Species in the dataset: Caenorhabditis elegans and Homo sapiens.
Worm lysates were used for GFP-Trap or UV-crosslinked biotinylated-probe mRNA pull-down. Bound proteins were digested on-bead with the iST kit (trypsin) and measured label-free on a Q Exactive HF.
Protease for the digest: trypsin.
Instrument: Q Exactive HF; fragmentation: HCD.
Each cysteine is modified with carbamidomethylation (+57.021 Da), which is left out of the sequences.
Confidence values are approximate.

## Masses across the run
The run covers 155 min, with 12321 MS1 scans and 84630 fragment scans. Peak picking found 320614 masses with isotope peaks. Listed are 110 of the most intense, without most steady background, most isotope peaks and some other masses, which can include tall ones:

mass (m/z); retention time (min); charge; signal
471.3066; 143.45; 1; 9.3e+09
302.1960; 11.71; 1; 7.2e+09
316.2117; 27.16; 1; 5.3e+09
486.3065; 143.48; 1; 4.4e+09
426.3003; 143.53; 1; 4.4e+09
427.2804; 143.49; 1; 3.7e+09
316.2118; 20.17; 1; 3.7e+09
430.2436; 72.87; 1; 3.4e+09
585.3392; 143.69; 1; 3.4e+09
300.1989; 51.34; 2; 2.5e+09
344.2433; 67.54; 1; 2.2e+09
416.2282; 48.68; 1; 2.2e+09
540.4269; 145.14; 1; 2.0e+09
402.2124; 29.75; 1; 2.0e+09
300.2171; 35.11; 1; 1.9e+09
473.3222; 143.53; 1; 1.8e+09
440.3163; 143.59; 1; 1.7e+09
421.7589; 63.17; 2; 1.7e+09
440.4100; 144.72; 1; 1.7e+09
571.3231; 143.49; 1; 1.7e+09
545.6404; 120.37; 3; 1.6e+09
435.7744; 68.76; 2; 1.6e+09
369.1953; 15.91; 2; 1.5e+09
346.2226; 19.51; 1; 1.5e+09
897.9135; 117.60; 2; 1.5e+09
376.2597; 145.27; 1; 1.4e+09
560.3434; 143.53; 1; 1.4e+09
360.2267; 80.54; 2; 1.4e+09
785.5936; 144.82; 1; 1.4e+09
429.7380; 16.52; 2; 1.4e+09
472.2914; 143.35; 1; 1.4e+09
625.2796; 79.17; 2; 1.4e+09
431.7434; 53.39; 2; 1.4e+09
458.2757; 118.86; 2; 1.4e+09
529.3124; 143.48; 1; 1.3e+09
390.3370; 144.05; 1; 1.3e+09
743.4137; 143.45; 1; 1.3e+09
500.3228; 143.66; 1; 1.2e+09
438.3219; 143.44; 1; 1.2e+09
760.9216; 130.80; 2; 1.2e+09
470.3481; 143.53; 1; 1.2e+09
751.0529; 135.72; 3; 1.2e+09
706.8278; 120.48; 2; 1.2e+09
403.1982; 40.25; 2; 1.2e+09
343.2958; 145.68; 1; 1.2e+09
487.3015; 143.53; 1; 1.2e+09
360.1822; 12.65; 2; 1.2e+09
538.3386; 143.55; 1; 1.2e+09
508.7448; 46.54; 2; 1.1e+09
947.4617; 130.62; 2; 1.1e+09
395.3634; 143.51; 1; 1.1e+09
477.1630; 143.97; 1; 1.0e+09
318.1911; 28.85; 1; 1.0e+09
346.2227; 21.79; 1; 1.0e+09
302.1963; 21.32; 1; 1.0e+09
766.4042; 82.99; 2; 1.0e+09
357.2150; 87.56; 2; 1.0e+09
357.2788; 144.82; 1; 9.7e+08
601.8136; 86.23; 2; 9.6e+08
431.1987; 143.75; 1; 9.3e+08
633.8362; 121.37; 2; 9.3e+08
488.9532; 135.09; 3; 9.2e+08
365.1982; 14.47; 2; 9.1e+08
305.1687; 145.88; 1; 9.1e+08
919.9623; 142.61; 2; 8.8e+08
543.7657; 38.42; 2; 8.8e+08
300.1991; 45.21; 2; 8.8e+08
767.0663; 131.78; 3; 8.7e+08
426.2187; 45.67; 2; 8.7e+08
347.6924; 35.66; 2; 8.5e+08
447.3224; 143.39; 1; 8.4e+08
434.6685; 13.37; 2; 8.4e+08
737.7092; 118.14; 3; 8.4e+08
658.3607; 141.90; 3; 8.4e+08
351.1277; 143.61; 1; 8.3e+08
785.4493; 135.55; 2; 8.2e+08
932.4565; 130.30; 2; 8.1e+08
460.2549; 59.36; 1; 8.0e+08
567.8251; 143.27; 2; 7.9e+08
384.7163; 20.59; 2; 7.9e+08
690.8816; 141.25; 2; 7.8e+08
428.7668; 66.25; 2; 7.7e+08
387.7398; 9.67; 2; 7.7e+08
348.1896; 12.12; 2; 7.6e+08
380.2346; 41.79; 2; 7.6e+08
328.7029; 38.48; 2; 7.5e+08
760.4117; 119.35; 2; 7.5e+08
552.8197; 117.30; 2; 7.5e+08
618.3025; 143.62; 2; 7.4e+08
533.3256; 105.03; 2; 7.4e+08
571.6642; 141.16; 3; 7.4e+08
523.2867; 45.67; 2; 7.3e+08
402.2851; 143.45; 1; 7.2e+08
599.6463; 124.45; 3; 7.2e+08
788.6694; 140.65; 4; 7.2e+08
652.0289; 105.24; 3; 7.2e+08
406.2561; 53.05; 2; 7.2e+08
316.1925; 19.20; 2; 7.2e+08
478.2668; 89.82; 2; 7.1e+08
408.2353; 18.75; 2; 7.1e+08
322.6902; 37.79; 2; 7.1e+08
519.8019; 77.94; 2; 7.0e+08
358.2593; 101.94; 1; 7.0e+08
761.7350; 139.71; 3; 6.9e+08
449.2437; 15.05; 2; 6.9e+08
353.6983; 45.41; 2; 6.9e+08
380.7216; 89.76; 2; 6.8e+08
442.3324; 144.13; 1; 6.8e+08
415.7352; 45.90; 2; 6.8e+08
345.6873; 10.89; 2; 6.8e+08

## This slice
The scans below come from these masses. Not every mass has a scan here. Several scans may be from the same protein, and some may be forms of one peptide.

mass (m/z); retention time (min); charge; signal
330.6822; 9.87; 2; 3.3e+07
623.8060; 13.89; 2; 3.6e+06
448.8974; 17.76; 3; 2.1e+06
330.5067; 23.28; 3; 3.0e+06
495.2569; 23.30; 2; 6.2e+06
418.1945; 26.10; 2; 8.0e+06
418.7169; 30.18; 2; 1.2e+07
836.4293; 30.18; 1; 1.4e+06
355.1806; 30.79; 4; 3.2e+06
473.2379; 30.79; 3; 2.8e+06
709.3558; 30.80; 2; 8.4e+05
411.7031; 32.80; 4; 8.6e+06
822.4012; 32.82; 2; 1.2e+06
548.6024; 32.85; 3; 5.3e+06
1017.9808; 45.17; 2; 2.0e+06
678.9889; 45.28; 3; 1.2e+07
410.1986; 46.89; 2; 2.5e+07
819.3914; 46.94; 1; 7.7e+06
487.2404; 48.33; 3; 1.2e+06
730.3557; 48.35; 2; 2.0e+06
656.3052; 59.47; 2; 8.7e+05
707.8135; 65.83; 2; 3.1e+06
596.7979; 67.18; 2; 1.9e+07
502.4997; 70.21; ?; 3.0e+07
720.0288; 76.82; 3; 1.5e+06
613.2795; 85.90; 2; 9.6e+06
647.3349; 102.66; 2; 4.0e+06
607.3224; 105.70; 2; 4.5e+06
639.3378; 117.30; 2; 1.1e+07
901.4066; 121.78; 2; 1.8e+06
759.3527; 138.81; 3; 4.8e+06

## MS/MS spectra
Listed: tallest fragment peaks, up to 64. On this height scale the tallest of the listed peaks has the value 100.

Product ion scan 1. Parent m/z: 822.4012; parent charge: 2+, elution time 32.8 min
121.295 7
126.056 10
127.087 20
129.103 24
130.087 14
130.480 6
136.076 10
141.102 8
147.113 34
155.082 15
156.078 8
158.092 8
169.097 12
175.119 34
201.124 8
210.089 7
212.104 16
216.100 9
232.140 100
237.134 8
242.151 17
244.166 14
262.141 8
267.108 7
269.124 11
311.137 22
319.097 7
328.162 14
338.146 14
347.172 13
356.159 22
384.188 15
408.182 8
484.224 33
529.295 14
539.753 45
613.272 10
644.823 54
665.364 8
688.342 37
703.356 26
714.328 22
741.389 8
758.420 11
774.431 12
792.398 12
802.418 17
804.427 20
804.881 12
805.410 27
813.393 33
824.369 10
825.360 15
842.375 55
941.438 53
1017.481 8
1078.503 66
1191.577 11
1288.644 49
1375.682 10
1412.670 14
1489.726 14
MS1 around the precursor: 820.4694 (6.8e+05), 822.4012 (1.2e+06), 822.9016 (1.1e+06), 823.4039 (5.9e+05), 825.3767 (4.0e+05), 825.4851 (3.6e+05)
Candidate sequences:
#1 GPNSPIHVQTEHDGR | 99%
Protein: SHSP domain-containing protein (hsp-43, H2KYS1)
Fragment ions: 232.14: y2, 1078.50: y9, 842.38: y7, 644.82: y11^2, 941.44: y8, 1288.64: y11, 539.75: y9^2, 688.34: y12^2, 175.12: y1, 813.39: precursor-18^2, 484.22: y4, 703.36: b7, 356.16: b4, 714.33: y6, 127.09: a2, 802.42: b8, 212.10: internal PN, 155.08: b2, 825.36: y7-17, 338.15: b4-18, 1412.67: b13, 328.16: a4, 1489.73: y13, 347.17: y3, 774.43: a8, 1191.58: y10, 269.12: b3, 613.27: y5, 1375.68: y12, 824.37: y7-18, 158.09: y1-17, 237.13: internal HV, 267.11: internal EH

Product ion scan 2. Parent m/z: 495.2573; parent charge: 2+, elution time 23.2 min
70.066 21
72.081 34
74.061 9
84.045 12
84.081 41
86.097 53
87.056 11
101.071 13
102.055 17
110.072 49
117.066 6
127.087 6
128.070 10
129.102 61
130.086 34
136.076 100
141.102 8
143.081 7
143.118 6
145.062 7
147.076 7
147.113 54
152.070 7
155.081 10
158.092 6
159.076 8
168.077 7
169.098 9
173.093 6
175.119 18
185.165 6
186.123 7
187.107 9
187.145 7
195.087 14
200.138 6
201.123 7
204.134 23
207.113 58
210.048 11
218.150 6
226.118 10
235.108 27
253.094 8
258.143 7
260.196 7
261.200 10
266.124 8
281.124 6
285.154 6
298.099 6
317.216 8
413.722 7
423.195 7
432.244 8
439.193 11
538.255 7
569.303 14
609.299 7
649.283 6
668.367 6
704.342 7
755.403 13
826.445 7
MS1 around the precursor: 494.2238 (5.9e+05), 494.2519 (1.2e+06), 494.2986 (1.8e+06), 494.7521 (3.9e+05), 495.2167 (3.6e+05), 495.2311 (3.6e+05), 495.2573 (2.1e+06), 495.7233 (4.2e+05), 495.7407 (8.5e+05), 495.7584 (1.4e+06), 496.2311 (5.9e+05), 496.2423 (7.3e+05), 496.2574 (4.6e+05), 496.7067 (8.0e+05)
Candidate sequences:
#1 YASVHDVAK | 99%
Protein: U4/U6 small nuclear ribonucleoprotein Prp31 (prp-31, Q9N592)
Fragment ions: 136.08: Imm-Y, 129.10: y1-18, 207.11: a2, 147.11: y1, 110.07: Imm-H, 84.08: Imm-K-17, 72.08: Imm-V, 130.09: y1-17, 235.11: b2, 569.30: y5, 755.40: y7, 439.19: internal SVHD, 187.11: internal SV, 169.10: internal SV-18, 253.09: internal HD, 432.24: y4, 317.22: y3, 159.08: internal AS, 826.45: y8, 258.14: internal ASV, 201.12: y2-17, 413.72: y8^2, 423.20: internal HDVA, 218.15: y2, 668.37: y6, 285.15: y5^2, 200.14: y2-18

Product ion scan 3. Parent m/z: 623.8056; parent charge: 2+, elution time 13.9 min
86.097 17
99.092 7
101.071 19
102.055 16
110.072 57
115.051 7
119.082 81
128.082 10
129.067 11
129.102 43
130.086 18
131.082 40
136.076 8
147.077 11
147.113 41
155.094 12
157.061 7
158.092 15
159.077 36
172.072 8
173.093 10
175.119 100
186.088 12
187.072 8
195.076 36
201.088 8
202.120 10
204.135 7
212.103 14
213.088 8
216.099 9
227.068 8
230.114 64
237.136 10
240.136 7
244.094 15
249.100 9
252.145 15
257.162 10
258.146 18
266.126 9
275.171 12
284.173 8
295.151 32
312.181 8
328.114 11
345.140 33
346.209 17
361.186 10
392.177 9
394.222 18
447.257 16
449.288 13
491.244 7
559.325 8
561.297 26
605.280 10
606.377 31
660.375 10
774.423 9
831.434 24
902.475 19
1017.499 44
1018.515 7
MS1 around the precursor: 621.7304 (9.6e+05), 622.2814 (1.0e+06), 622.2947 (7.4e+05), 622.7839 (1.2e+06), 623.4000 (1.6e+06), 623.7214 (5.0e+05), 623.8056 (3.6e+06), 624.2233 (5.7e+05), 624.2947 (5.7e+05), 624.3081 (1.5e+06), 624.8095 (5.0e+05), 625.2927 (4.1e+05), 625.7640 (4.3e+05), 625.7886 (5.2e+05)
Candidate sequences:
#1 TQDAGNVNTAQK | 99%
Protein: Kinetochore NuLl (knl-3, O76406)
Fragment ions: 230.11: b2, 1017.50: y10, 129.10: y1-18, 147.11: y1, 345.14: b3, 561.30: y5, 831.43: y8, 101.07: Imm-Q, 902.48: y9, 130.09: y1-17, 258.15: y2-17, 346.21: y3, 447.26: y4, 244.09: internal DAG, 212.10: b2-18, 275.17: y2, 328.11: b3-17, 660.38: y6, 257.16: y2-18, 202.12: a2, 213.09: b2-17

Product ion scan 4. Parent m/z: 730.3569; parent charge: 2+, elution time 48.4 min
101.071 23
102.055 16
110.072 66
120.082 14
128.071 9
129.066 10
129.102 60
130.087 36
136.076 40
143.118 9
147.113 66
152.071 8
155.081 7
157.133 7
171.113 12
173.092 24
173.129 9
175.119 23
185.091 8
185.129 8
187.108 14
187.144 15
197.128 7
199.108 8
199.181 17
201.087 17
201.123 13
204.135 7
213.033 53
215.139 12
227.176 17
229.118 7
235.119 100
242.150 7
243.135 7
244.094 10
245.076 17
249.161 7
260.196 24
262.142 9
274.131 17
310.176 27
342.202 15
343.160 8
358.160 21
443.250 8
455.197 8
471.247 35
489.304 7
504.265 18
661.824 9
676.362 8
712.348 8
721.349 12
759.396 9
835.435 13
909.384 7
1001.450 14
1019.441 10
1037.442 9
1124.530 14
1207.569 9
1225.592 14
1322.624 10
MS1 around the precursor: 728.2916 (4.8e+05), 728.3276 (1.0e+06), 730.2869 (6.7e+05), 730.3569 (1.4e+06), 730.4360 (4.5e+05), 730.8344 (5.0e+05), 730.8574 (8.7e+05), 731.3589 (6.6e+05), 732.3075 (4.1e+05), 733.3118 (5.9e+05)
Candidate sequences:
#1 HPTGCINEQLYK | 99%
Protein: Alpha-galactosidase (gana-1, Q21801)
Fragment ions: 235.12: b2, 110.07: Imm-H, 147.11: y1, 129.10: y1-18, 136.08: Imm-Y, 130.09: y1-17, 310.18: y2, 101.07: Imm-Q, 102.06: Imm-E, 1124.53: y9, 1225.59: y10, 721.35: precursor-18^2, 1019.44: b9-18, 1322.62: y11, 661.82: y11^2, 1037.44: b9, 1207.57: y10-18, 455.20: b8^2, 909.38: b8

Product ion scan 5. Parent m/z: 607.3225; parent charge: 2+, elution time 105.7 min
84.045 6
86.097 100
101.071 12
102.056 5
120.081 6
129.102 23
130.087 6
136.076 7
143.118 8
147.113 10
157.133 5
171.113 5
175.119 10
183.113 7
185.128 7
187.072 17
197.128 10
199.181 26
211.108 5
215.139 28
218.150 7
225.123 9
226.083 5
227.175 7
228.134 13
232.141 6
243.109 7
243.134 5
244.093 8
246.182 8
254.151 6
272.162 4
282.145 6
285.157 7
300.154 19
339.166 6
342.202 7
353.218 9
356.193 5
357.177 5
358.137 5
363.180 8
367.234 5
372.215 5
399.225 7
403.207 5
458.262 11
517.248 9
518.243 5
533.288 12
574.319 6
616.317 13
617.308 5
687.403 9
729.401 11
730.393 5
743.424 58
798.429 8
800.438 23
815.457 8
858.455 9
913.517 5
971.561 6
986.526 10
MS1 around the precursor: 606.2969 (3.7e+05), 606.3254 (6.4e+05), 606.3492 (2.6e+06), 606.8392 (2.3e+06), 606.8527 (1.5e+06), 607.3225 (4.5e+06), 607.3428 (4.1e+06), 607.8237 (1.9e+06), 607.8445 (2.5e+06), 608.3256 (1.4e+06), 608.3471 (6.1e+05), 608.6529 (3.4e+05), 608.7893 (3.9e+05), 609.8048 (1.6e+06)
Candidate sequences:
#1 INQDPLGIMGR | 99%
Protein: Alpha-galactosidase (gana-1, Q21801)
Fragment ions: 86.10: Imm-L/I, 743.42: y7, 228.13: b2, 101.07: Imm-Q, 533.29: y5, 175.12: y1, 858.46: y8, 363.18: y3, 84.05: Imm-Q-17, 339.17: b3-17, 232.14: y2, 358.14: internal NQD, 372.22: y7^2, 356.19: b3, 211.11: b2-17
Likely also present: ELGVQLNELAK (2+, m/z 607.34): 147.11: y1, 218.15: y2, 243.13: b2, 300.15: b3, 399.23: b4, 574.32: y5, 687.40: y6

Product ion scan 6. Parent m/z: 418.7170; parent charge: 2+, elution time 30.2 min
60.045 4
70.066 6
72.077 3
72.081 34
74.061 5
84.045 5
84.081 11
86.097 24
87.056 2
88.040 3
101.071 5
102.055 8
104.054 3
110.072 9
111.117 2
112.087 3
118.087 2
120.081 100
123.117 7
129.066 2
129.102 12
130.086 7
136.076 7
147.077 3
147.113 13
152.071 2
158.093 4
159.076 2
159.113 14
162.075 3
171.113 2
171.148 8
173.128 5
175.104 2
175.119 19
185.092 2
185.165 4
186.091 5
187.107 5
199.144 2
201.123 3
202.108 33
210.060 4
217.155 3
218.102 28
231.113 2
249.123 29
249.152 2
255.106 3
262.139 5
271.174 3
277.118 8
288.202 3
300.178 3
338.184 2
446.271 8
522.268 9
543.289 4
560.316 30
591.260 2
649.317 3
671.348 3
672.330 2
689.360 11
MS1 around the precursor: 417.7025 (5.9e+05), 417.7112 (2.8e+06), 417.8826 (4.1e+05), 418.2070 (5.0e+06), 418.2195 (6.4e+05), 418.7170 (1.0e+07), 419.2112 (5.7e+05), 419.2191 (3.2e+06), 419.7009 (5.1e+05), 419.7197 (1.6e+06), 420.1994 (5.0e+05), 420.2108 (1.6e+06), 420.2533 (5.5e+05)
Candidate sequences:
#1 FENGTLR | 99%
Protein: SHSP domain-containing protein (hsp-43, H2KYS1)
Fragment ions: 120.08: Imm-F, 560.32: y5, 249.12: a2, 86.10: Imm-L/I, 175.12: y1, 689.36: y6, 446.27: y4, 102.06: Imm-E, 277.12: b2, 84.05: Imm-E-18, 74.06: Imm-T, 158.09: y1-17, 543.29: y5-17, 271.17: y2-17, 112.09: Imm-R-17, 288.20: y2, 671.35: y6-18, 159.08: internal GT, 672.33: y6-17, 87.06: Imm-N

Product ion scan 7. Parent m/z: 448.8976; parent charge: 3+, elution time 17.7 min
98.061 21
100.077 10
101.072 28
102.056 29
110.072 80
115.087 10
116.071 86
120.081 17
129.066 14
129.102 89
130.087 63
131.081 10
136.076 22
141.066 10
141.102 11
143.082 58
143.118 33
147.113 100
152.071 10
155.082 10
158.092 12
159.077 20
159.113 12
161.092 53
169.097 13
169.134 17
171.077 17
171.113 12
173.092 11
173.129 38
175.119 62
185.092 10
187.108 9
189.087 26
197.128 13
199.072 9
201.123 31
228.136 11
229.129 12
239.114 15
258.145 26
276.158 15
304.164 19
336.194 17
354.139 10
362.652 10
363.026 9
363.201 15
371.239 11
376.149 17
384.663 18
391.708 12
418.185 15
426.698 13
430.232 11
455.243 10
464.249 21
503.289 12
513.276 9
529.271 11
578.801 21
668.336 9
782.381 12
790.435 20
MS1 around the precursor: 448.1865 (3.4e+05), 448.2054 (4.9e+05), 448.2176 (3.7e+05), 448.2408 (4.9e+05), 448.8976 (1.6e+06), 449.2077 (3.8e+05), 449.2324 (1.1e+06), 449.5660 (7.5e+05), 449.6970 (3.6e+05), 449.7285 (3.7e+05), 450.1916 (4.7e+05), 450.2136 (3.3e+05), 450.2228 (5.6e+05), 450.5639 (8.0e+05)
Candidate sequences:
#1 STGATHSTVQVEK | 99%
Protein: Proton-coupled zinc antiporter SLC30A5 (slc-30a5, Q8WQB6)
Fragment ions: 147.11: y1, 129.10: y1-18, 110.07: Imm-H, 130.09: y1-17, 161.09: a2, 102.06: Imm-E, 101.07: Imm-Q, 189.09: b2, 258.15: y2-18, 578.80: y11^2, 464.25: y8^2, 790.44: y7, 171.08: b2-18, 276.16: y2, 503.29: y4, 455.24: y8-18^2

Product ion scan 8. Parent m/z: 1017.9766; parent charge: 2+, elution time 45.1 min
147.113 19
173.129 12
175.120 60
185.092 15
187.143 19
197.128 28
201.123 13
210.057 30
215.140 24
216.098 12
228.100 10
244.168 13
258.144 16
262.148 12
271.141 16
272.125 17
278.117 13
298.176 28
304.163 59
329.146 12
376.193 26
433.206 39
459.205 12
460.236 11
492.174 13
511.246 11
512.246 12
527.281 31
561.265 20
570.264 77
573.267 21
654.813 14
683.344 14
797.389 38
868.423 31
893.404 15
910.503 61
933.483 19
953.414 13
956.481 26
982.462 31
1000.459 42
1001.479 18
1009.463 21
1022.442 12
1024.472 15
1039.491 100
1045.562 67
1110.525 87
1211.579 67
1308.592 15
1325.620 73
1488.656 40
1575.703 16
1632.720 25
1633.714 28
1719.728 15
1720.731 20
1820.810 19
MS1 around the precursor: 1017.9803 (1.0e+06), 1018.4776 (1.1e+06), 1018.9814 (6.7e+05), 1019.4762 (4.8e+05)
Candidate sequences:
#1 ITTSGSYNTAGNANLHEER | 99%
Protein: SHSP domain-containing protein (hsp-43, H2KYS1)
Fragment ions: 1039.49: y9, 1110.53: y10, 570.26: y4, 1325.62: y12, 1211.58: y11, 175.12: y1, 304.16: y2, 1488.66: y13, 433.21: y3, 797.39: y6, 982.46: y8, 868.42: y7, 197.13: b2-18, 298.18: b3-18, 1633.71: y15 M+1, 1632.72: y15, 215.14: b2, 1009.46: precursor-17^2, 1820.81: y17, 187.14: a2, 1575.70: y14, 1308.59: y12-17, 654.81: y12-17^2, 683.34: y5, 216.10: internal NT, 511.25: y9-18^2, 460.24: b5

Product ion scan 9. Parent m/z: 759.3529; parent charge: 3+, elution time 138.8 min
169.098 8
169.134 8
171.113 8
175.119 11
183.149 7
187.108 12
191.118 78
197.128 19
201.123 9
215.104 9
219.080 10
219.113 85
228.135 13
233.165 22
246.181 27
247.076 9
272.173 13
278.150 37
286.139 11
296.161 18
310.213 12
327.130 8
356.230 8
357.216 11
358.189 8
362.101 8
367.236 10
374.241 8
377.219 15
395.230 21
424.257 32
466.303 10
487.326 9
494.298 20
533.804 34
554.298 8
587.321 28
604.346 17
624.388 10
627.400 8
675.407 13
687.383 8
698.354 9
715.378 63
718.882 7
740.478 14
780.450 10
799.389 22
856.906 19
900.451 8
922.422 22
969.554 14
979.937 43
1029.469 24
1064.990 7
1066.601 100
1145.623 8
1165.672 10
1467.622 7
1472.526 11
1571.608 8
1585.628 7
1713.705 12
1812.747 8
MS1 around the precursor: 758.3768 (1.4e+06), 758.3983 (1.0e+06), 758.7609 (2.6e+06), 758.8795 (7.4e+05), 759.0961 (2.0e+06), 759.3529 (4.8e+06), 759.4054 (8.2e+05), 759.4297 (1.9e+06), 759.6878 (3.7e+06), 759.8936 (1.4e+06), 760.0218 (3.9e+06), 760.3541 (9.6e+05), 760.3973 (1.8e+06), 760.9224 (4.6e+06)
Candidate sequences:
#1 FAVDMDCYQ(+0.98)FRPEEIQVK | 95%
Protein: SHSP domain-containing protein (hsp-43, H2KYS1)
Fragment ions: 219.11: b2, 191.12: a2, 979.94: y15^2, 246.18: y2, 1029.47: y16^2, 799.39: y12^2, 922.42: y14^2, 856.91: y13^2, 357.22: y3-17, 286.14: internal AVD, 487.33: y4, 374.24: y3, 1145.62: y9, 356.23: y3-18, 362.10: internal DMD, 1064.99: y17^2

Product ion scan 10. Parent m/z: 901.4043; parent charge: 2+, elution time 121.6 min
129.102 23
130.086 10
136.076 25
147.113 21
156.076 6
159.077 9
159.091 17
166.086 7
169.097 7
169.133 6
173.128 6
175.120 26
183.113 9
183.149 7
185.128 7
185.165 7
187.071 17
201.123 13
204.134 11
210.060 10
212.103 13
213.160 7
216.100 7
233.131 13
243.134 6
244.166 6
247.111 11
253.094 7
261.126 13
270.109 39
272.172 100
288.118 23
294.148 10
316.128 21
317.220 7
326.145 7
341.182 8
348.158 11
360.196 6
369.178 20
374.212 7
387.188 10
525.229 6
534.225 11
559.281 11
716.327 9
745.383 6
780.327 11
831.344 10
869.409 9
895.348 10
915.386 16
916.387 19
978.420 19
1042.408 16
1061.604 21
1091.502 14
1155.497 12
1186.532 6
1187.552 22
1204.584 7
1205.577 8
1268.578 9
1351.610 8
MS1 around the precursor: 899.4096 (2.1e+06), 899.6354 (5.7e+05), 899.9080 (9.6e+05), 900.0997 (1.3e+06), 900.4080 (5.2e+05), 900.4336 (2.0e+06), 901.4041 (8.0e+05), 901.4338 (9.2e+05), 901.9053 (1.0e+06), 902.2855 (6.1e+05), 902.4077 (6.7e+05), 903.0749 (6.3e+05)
Candidate sequences:
#1 DATVM(+15.99)LLFDNDEQM(+15.99)K | 99%
Protein: 26S proteasome non-ATPase regulatory subunit 8 (rpn-12, Q23449)
Fragment ions: 270.11: b3-18, 288.12: b3, 129.10: y1-18, 1187.55: b11-64, 147.11: y1, 369.18: b4-18, 978.42: y8-64, 187.07: b2, 1042.41: y8, 1091.50: y9-64, 1155.50: y9, 534.23: b5, 780.33: y6, 348.16: internal TVM(+15.99), 831.34: y7-64, 294.15: y2, 130.09: y1-17, 895.35: y7, 387.19: b4, 159.08: a2, 1268.58: y10, 869.41: precursor-64^2, 1205.58: y10-64 M+1, 374.21: internal M(+15.99)LL, 1204.58: y10-64, 360.20: internal VM(+15.99)L

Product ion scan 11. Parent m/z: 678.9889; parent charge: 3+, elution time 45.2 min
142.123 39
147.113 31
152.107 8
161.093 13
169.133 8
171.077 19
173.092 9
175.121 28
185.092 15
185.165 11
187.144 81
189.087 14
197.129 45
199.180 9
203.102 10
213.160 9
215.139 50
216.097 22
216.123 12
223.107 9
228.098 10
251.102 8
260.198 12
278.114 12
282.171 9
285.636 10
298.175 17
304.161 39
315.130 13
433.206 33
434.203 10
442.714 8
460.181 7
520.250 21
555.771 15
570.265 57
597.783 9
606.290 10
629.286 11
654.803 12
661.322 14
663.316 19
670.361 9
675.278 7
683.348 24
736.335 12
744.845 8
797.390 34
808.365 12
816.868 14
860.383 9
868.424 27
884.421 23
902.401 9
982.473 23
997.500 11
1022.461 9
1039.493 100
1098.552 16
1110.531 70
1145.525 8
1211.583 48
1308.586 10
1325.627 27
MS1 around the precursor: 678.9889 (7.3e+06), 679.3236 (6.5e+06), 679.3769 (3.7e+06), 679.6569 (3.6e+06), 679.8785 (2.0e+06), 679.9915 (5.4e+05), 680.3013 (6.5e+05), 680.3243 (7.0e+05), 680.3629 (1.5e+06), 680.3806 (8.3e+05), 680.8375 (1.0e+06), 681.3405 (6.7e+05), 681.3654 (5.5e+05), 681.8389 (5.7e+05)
Same neutral mass as scan 8, at another charge and at about the same time. The peaks in common include that scan's y5, y6, y7, y8, y9, y10, y11 and y12.
Candidate sequences:
#1 ITTSGSYNTAGNANLHEER | 99%
Protein: SHSP domain-containing protein (hsp-43, H2KYS1)
Fragment ions: 1039.49: y9, 187.14: a2, 1110.53: y10, 570.27: y4, 215.14: b2, 1211.58: y11, 197.13: b2-18, 304.16: y2, 797.39: y6, 433.21: y3, 175.12: y1, 868.42: y7, 1325.63: y12, 683.35: y5, 982.47: y8, 216.10: internal NT, 520.25: y9^2, 171.08: internal TS-18, 663.32: y12^2, 298.18: b3-18, 555.77: y10^2, 185.09: internal TT-18, 816.87: y15^2, 189.09: internal TS, 161.09: internal TS-28, 736.34: y13-17^2, 278.11: internal YN, 808.37: y15-17^2, 654.80: y12-17^2, 203.10: internal TT, 285.64: y4^2, 606.29: y11^2, 1308.59: y12-17, 1022.46: y9-17, 597.78: y11-17^2, 902.40: y17-17^2, 860.38: y16^2, 173.09: internal TA, 223.11: internal SY-28, 251.10: internal SY, 744.85: y13^2

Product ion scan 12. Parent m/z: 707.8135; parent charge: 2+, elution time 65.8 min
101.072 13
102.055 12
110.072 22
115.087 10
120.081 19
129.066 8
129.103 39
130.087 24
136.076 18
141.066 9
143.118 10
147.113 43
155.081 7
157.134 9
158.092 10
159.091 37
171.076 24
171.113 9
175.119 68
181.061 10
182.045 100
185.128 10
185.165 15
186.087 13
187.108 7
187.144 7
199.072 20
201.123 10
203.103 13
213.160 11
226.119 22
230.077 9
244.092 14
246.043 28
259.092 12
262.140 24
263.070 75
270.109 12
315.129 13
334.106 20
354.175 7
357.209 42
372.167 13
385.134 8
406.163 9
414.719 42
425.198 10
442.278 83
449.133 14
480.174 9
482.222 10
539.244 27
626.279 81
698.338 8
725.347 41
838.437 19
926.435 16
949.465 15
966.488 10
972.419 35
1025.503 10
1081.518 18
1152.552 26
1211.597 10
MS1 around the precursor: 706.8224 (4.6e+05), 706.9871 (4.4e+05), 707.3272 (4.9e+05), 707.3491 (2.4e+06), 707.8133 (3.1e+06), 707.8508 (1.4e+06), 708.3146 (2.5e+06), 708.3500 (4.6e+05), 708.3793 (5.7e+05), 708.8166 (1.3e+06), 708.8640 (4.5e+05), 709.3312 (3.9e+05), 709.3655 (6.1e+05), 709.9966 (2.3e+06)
Candidate sequences:
#1 DM(+15.99)ADQLVSGGYDK | 99%
Protein: Alpha-galactosidase (gana-1, Q21801)
Fragment ions: 626.28: y6, 263.07: b2, 147.11: y1, 725.35: y7, 129.10: y1-18, 539.24: y5, 1152.55: y11, 130.09: y1-17, 262.14: y2, 199.07: b2-64, 334.11: b3, 838.44: y8, 1081.52: y10, 136.08: Imm-Y, 949.47: y9-17, 449.13: b4, 101.07: Imm-Q, 315.13: internal ADQ, 270.11: b3-64, 482.22: y4, 966.49: y9, 385.13: b4-64, 354.18: y7-18^2

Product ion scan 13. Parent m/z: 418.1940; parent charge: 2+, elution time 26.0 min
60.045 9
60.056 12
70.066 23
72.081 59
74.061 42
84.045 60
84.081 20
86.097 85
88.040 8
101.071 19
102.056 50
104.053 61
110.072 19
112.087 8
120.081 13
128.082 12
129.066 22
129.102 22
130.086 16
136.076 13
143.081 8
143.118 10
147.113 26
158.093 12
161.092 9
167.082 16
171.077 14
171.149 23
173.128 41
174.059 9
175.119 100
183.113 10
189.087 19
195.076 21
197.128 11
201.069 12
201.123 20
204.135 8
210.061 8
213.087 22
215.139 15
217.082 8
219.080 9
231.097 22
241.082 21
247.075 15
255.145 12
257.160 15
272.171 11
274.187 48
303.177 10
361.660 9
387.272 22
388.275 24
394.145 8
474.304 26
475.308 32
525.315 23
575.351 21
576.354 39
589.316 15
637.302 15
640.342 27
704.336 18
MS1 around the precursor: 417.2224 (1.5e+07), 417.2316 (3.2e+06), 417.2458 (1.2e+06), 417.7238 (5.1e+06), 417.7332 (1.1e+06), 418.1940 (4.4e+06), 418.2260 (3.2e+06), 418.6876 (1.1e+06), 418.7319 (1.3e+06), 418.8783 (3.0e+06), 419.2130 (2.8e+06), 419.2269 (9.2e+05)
Candidate sequences:
#1 MDAVM(+15.99)PR | 95%
Protein: SHSP domain-containing protein (hsp-43, H2KYS1)
Fragment ions: 175.12: y1, 104.05: Imm-M, 72.08: Imm-V, 640.34: y6-64, 525.32: y5-64, 70.07: Imm-P, 704.34: y6, 247.08: b2, 589.32: y5, 158.09: y1-17, 255.15: y2-17, 272.17: y2, 219.08: a2, 112.09: Imm-R-17, 88.04: Imm-D

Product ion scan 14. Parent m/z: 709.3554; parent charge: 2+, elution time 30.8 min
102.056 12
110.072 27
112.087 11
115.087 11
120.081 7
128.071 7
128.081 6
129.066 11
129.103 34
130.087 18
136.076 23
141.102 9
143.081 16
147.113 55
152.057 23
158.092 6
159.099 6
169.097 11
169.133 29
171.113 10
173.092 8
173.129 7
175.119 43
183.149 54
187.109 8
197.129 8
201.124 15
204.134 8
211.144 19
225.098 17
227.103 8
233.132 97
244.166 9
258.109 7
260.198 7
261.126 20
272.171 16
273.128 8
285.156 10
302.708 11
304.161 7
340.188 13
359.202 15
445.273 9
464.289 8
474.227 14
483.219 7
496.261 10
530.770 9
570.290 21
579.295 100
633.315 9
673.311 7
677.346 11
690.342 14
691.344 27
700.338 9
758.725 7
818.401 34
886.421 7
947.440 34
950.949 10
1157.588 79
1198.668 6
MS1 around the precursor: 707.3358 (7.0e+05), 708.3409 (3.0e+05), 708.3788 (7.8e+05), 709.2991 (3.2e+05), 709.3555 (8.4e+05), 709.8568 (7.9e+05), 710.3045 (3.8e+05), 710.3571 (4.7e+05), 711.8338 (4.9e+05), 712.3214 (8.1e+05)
Candidate sequences:
#1 M(+15.99)IPIEGAGHHSPR | 99%
Protein: SHSP domain-containing protein (hsp-43, H2KYS1)
Fragment ions: 579.30: y11^2, 233.13: a2, 1157.59: y11, 183.15: internal IP-28, 175.12: y1, 947.44: y9, 818.40: y8, 110.07: Imm-H, 570.29: y11-18^2, 261.13: b2, 211.14: internal IP, 225.10: internal HS, 272.17: y2, 359.20: y3, 690.34: y6, 474.23: y9^2, 340.19: internal PIE, 102.06: Imm-E, 112.09: Imm-R-17, 129.07: internal GA, 496.26: y4, 633.32: y5, 700.34: precursor-18^2, 530.77: y10^2, 197.13: b2-64, 673.31: y6-17, 258.11: internal EGA, 158.09: y1-17

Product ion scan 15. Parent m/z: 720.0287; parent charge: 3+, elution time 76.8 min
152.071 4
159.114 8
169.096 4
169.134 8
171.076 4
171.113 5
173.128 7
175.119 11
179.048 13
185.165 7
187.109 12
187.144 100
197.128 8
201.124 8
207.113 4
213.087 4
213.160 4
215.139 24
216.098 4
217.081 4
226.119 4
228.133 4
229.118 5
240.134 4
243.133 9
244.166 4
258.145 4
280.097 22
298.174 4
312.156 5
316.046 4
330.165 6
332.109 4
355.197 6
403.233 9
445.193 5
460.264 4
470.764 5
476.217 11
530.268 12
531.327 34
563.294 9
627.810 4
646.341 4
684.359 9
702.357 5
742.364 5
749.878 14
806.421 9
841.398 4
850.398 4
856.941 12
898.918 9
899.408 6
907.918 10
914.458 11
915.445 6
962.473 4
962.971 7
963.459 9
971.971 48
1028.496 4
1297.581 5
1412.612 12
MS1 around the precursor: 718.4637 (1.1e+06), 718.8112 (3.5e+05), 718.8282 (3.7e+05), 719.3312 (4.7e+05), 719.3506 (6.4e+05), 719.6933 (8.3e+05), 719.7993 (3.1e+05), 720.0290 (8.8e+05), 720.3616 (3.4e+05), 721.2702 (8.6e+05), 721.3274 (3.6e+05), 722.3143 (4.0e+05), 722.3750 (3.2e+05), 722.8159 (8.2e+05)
Candidate sequences:
#1 TLDDTLMIEGRHEDIRDK picked at isotope +1 | 99%
Protein: SHSP domain-containing protein (hsp-43, H2KYS1)
Fragment ions: 187.14: a2, 971.97: y16^2, 531.33: y4, 215.14: b2, 749.88: y12^2, 856.94: y14^2, 914.46: y15^2, 963.46: y16-17^2, 243.13: internal IE, 806.42: y13^2, 684.36: y11^2, 563.29: y9^2, 197.13: b2-18, 201.12: internal LD-28, 962.97: y16-18^2, 330.17: b3, 229.12: internal LD, 312.16: b3-18, 445.19: b4, 646.34: y5, 332.11: internal DDT, 627.81: y10^2, 217.08: internal DT, 1028.50: y17^2

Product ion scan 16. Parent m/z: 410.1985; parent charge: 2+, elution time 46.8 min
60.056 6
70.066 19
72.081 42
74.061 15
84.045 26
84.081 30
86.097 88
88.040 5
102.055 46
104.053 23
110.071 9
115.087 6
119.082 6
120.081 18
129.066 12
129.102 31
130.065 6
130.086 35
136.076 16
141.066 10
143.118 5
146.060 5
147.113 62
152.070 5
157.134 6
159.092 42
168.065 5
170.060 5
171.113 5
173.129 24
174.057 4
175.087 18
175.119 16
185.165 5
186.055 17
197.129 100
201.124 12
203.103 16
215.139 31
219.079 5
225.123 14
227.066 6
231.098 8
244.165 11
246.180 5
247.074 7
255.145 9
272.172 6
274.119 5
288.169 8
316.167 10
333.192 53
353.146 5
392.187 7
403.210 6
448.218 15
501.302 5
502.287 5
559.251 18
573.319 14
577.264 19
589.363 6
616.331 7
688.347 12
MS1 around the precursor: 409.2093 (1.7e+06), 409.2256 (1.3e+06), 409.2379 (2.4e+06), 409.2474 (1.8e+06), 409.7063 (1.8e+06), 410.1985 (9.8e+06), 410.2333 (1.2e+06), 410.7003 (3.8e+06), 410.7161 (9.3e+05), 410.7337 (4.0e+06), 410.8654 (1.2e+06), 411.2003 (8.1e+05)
Compared with scan 13, the neutral mass is about 15.99 Da lighter. The peaks in common include that scan's b2, y1 and y2. Shifted by that mass: scan 13's y5 to 573.32, y6 to 688.35.
Candidate sequences:
#1 MDAVMPR | 90%
Protein: SHSP domain-containing protein (hsp-43, H2KYS1)
Fragment ions: 72.08: Imm-V, 104.05: Imm-M, 70.07: Imm-P, 175.12: y1, 573.32: y5, 688.35: y6, 255.15: y2-17, 247.07: b2, 403.21: y3, 272.17: y2, 502.29: y4, 88.04: Imm-D, 219.08: a2

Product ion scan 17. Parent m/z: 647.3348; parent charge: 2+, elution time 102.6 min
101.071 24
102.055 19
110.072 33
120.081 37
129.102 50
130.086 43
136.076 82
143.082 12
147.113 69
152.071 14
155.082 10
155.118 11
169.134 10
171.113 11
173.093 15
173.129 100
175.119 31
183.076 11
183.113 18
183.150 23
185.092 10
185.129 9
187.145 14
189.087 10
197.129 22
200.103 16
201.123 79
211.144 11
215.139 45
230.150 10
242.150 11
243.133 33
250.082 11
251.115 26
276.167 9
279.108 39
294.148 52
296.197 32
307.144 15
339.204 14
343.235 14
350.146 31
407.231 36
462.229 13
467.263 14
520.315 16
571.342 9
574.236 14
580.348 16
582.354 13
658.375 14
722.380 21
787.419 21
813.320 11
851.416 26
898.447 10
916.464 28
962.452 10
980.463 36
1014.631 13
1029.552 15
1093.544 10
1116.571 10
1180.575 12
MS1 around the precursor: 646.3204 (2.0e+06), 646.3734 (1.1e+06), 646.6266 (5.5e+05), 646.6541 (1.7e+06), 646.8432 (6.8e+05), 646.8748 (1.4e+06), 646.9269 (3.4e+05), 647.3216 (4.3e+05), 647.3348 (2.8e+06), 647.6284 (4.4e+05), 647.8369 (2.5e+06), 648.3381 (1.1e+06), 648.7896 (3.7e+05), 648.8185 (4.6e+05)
Candidate sequences:
#1 LSIEESDILM(+15.99)K | 99%
Protein: Actin-related protein 2/3 complex subunit 5 (arx-7, O61861)
Fragment ions: 173.13: a2, 201.12: b2, 147.11: y1, 294.15: y2, 129.10: y1-18, 130.09: y1-17, 980.46: y8, 407.23: y3, 296.20: b3-18, 916.46: y8-64, 851.42: y7, 722.38: y6, 787.42: y7-64, 102.06: Imm-E, 183.11: b2-18, 520.32: y4, 1029.55: y9-64, 658.38: y6-64, 343.24: y3-64, 1180.58: y10, 962.45: y8-18, 1116.57: y10-64, 230.15: y2-64, 1093.54: y9, 571.34: y5-64

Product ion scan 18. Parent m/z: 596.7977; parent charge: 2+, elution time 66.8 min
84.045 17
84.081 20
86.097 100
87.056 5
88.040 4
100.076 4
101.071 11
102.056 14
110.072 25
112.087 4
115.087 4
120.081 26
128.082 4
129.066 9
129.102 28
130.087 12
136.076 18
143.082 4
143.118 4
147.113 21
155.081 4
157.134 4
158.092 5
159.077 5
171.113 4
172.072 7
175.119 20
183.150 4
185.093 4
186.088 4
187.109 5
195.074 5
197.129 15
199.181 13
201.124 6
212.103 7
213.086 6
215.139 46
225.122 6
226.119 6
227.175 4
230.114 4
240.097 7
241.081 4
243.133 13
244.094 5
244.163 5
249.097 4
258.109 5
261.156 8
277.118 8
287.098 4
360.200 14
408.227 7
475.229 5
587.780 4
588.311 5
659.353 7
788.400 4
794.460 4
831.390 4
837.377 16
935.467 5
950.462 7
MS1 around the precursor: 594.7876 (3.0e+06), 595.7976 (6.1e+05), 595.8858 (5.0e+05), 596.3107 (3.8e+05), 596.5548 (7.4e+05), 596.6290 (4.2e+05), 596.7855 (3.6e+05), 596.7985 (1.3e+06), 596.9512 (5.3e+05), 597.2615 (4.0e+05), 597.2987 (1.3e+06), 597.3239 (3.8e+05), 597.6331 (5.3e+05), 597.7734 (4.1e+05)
Candidate sequences:
#1 EIIGNEEFNK | 99%
Protein: glucuronosyltransferase (ugt-1, Q17403)
Fragment ions: 86.10: Imm-L/I, 215.14: a2, 129.10: y1-18, 120.08: Imm-F, 147.11: y1, 84.08: Imm-K-17, 84.05: Imm-E-18, 837.38: y7, 102.06: a1, 199.18: internal II-28, 243.13: b2, 130.09: y1-17, 261.16: y2, 277.12: internal EF, 172.07: internal GN, 408.23: y3, 950.46: y8, 225.12: b2-18, 244.09: internal NE, 87.06: Imm-N, 171.11: internal IG, 143.12: internal IG-28, 227.18: internal II

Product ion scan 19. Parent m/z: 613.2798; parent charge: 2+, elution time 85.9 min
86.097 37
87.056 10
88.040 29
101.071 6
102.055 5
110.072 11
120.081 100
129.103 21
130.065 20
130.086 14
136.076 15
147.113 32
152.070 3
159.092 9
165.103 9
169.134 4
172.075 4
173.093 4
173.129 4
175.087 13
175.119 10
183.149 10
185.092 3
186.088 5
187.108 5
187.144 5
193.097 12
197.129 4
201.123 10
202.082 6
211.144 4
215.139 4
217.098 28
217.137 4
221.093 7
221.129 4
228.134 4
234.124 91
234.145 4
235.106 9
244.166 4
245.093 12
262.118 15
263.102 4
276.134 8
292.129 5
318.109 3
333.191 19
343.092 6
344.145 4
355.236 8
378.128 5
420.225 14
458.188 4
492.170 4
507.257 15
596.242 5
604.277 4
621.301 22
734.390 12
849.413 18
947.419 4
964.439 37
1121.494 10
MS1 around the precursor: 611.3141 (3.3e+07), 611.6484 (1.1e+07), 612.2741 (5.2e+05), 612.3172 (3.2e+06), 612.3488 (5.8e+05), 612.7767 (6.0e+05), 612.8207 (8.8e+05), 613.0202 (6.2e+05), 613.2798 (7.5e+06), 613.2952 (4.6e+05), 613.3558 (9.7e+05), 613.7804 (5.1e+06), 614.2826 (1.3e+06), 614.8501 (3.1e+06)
Candidate sequences:
#1 NFDDINSSWK | 99%
Protein: Alpha-galactosidase (gana-1, Q21801)
Fragment ions: 120.08: Imm-F, 234.12: a2, 964.44: y8, 86.10: Imm-L/I, 147.11: y1, 88.04: Imm-D, 621.30: y5, 129.10: y1-18, 333.19: y2, 849.41: y7, 262.12: b2, 507.26: y4, 130.09: y1-17, 420.23: y3, 734.39: y6, 245.09: b2-17, 87.06: a1, 159.09: Imm-W, 235.11: internal FD-28, 202.08: internal NS, 378.13: internal FDD, 228.13: internal IN, 947.42: y8-17, 263.10: internal FD, 458.19: internal DDIN, 492.17: b4, 604.28: precursor-18^2, 344.15: internal DDI

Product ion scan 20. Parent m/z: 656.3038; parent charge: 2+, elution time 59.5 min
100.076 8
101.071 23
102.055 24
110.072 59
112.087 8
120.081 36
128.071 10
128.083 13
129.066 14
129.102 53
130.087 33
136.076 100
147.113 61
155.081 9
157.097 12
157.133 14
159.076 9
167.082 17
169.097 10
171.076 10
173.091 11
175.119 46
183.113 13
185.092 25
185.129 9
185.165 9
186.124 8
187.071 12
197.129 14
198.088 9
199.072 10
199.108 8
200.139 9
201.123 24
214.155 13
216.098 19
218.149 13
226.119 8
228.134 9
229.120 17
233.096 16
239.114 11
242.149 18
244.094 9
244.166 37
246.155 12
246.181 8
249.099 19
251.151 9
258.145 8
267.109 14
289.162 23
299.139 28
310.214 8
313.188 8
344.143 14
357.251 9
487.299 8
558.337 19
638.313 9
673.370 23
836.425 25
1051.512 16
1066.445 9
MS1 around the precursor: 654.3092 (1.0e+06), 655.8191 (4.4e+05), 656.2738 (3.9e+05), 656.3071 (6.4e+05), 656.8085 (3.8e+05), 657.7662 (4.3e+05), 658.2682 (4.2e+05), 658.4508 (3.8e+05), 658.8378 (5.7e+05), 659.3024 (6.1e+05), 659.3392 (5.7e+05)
Candidate sequences:
#1 EMSQYDAQLAR | 99%
Protein: Kinetochore NuLl (knl-3, O76406)
Fragment ions: 136.08: Imm-Y, 175.12: y1, 836.43: y7, 102.06: a1, 101.07: Imm-Q, 673.37: y6, 558.34: y5, 1051.51: y9, 233.10: a2, 246.16: y2, 1066.45: b9, 313.19: internal AQL, 487.30: y4, 112.09: Imm-R-17

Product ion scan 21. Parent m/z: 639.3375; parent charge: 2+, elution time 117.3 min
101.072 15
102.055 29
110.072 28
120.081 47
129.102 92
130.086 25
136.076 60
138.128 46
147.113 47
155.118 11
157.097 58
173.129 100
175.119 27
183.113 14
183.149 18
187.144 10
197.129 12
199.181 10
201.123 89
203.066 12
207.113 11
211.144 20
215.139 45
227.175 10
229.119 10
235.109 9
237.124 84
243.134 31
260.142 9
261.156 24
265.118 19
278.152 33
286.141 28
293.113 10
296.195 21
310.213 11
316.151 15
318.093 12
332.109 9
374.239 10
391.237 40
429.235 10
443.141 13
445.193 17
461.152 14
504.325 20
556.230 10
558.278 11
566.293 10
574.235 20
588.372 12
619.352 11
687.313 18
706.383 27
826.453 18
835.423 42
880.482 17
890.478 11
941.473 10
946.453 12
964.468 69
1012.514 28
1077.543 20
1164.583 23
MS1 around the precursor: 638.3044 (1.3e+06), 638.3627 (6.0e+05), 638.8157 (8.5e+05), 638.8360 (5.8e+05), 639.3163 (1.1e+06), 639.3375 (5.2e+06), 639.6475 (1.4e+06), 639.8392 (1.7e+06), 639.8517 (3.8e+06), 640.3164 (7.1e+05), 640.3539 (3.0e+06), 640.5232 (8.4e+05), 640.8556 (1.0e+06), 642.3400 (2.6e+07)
Compared with scan 17, this peptide measures about 15.99 Da lighter. Recurring here: that scan's b2 and y1. Shifted by that mass: scan 17's y2 to 278.15, y3 to 391.24, y4 to 504.33, y6 to 706.38, y7 to 835.42.
Candidate sequences:
#1 LSIEESDILMK | 99%
Protein: Actin-related protein 2/3 complex subunit 5 (arx-7, O61861)
Fragment ions: 173.13: a2, 129.10: y1-18, 201.12: b2, 964.47: y8, 147.11: y1, 835.42: y7, 391.24: y3, 278.15: y2, 102.06: Imm-E, 706.38: y6, 130.09: y1-17, 1164.58: y10, 296.20: b3-18, 504.33: y4, 1077.54: y9, 445.19: internal ESDI, 316.15: internal SDI, 461.15: internal EESD, 183.11: b2-18, 946.45: y8-18, 619.35: y5, 429.24: internal SDIL, 260.14: y2-18, 332.11: internal ESD
Likely also present: GVEIYETLINK (2+, m/z 639.85): 157.10: b2, 261.16: y2, 286.14: b3, 374.24: y3, 588.37: y5, 880.48: y7

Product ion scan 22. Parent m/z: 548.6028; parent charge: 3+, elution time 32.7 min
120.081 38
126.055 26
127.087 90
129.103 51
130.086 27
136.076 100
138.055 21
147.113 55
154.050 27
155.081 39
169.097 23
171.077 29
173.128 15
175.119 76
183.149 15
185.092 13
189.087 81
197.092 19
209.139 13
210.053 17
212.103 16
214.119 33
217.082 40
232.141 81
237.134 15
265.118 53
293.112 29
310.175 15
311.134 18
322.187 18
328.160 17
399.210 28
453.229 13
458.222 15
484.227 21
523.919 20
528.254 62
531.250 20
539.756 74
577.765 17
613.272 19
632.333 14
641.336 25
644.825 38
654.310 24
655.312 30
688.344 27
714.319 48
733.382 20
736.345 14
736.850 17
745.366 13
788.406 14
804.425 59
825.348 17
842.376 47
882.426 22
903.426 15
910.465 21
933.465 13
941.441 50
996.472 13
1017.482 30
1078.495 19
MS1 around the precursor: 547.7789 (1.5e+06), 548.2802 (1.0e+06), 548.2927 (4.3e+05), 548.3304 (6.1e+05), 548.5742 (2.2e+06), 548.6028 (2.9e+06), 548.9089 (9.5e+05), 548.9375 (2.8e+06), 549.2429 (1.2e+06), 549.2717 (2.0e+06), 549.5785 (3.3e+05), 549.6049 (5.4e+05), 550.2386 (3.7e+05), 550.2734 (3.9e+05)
The same neutral mass as scan 1, in a different charge state and at about the same time. The peaks in common include that scan's y5, y6, y7, y8, y9, y9^2, y11^2 and y12^2.
Candidate sequences:
#1 GPNSPIHVQTEHDGR | 99%
Protein: SHSP domain-containing protein (hsp-43, H2KYS1)
Fragment ions: 127.09: a2, 232.14: y2, 175.12: y1, 539.76: y9^2, 941.44: y8, 714.32: y6, 842.38: y7, 155.08: b2, 644.83: y11^2, 688.34: y12^2, 484.23: y4, 1078.50: y9, 613.27: y5, 736.85: y13-17^2, 825.35: y7-17, 458.22: internal VQTE, 745.37: y13^2
Likely also present: SEDSAHNDFIESHR (3+, m/z 548.57): 217.08: b2, 399.21: y3, 528.25: y4, 641.34: y5, 788.41: y6, 1017.48: y8

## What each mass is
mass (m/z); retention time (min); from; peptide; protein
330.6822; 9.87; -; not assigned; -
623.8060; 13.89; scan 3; TQDAGNVNTAQK; knl-3
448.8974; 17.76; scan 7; STGATHSTVQVEK; slc-30a5
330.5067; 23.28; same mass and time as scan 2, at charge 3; YASVHDVAK; prp-31
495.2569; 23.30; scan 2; YASVHDVAK; prp-31
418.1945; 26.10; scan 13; MDAVM(+15.99)PR; hsp-43
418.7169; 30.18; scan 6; FENGTLR; hsp-43
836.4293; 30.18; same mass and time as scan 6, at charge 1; FENGTLR; hsp-43
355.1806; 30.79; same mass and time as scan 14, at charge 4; M(+15.99)IPIEGAGHHSPR; hsp-43
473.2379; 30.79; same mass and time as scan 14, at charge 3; M(+15.99)IPIEGAGHHSPR; hsp-43
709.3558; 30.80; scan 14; M(+15.99)IPIEGAGHHSPR; hsp-43
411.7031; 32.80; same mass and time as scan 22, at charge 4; GPNSPIHVQTEHDGR; hsp-43
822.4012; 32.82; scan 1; GPNSPIHVQTEHDGR; hsp-43
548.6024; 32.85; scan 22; GPNSPIHVQTEHDGR; hsp-43
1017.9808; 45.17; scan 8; ITTSGSYNTAGNANLHEER; hsp-43
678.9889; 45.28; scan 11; ITTSGSYNTAGNANLHEER; hsp-43
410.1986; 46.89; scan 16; MDAVMPR; hsp-43
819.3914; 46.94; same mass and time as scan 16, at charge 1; MDAVMPR; hsp-43
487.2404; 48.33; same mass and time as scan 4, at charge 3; HPTGCINEQLYK; gana-1
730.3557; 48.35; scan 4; HPTGCINEQLYK; gana-1
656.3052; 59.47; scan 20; EMSQYDAQLAR; knl-3
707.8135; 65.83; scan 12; DM(+15.99)ADQLVSGGYDK; gana-1
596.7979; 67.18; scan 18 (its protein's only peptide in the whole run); EIIGNEEFNK; ugt-1 (rests on one peptide)
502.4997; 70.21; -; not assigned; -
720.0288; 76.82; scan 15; TLDDTLMIEGRHEDIRDK picked at isotope +1; hsp-43
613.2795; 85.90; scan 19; NFDDINSSWK; gana-1
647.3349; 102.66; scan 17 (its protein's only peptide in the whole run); LSIEESDILM(+15.99)K; arx-7 (rests on one peptide)
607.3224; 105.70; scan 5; INQDPLGIMGR; gana-1
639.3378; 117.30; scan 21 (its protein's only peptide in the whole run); LSIEESDILMK; arx-7 (rests on one peptide)
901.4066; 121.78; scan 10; DATVM(+15.99)LLFDNDEQM(+15.99)K; rpn-12
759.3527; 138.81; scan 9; FAVDMDCYQ(+0.98)FRPEEIQVK; hsp-43

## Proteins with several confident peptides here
- Scans 1, 6, 8, 9, 11, 13, 14, 15, 16 and 22: 7 peptides of SHSP domain-containing protein (hsp-43, H2KYS1). These scans cover residues 61-67, 114-149, 200-219, 223-237 and 295-313 of its 368 residues.
- Scans 3 and 20: 2 peptides of Kinetochore NuLl (knl-3, O76406). These scans cover residues 189-199 and 263-274 of its 343 residues.
- Scans 4, 5, 12 and 19: 4 peptides of Alpha-galactosidase (gana-1, Q21801). These scans cover residues 43-67, 212-221 and 303-313 of its 451 residues.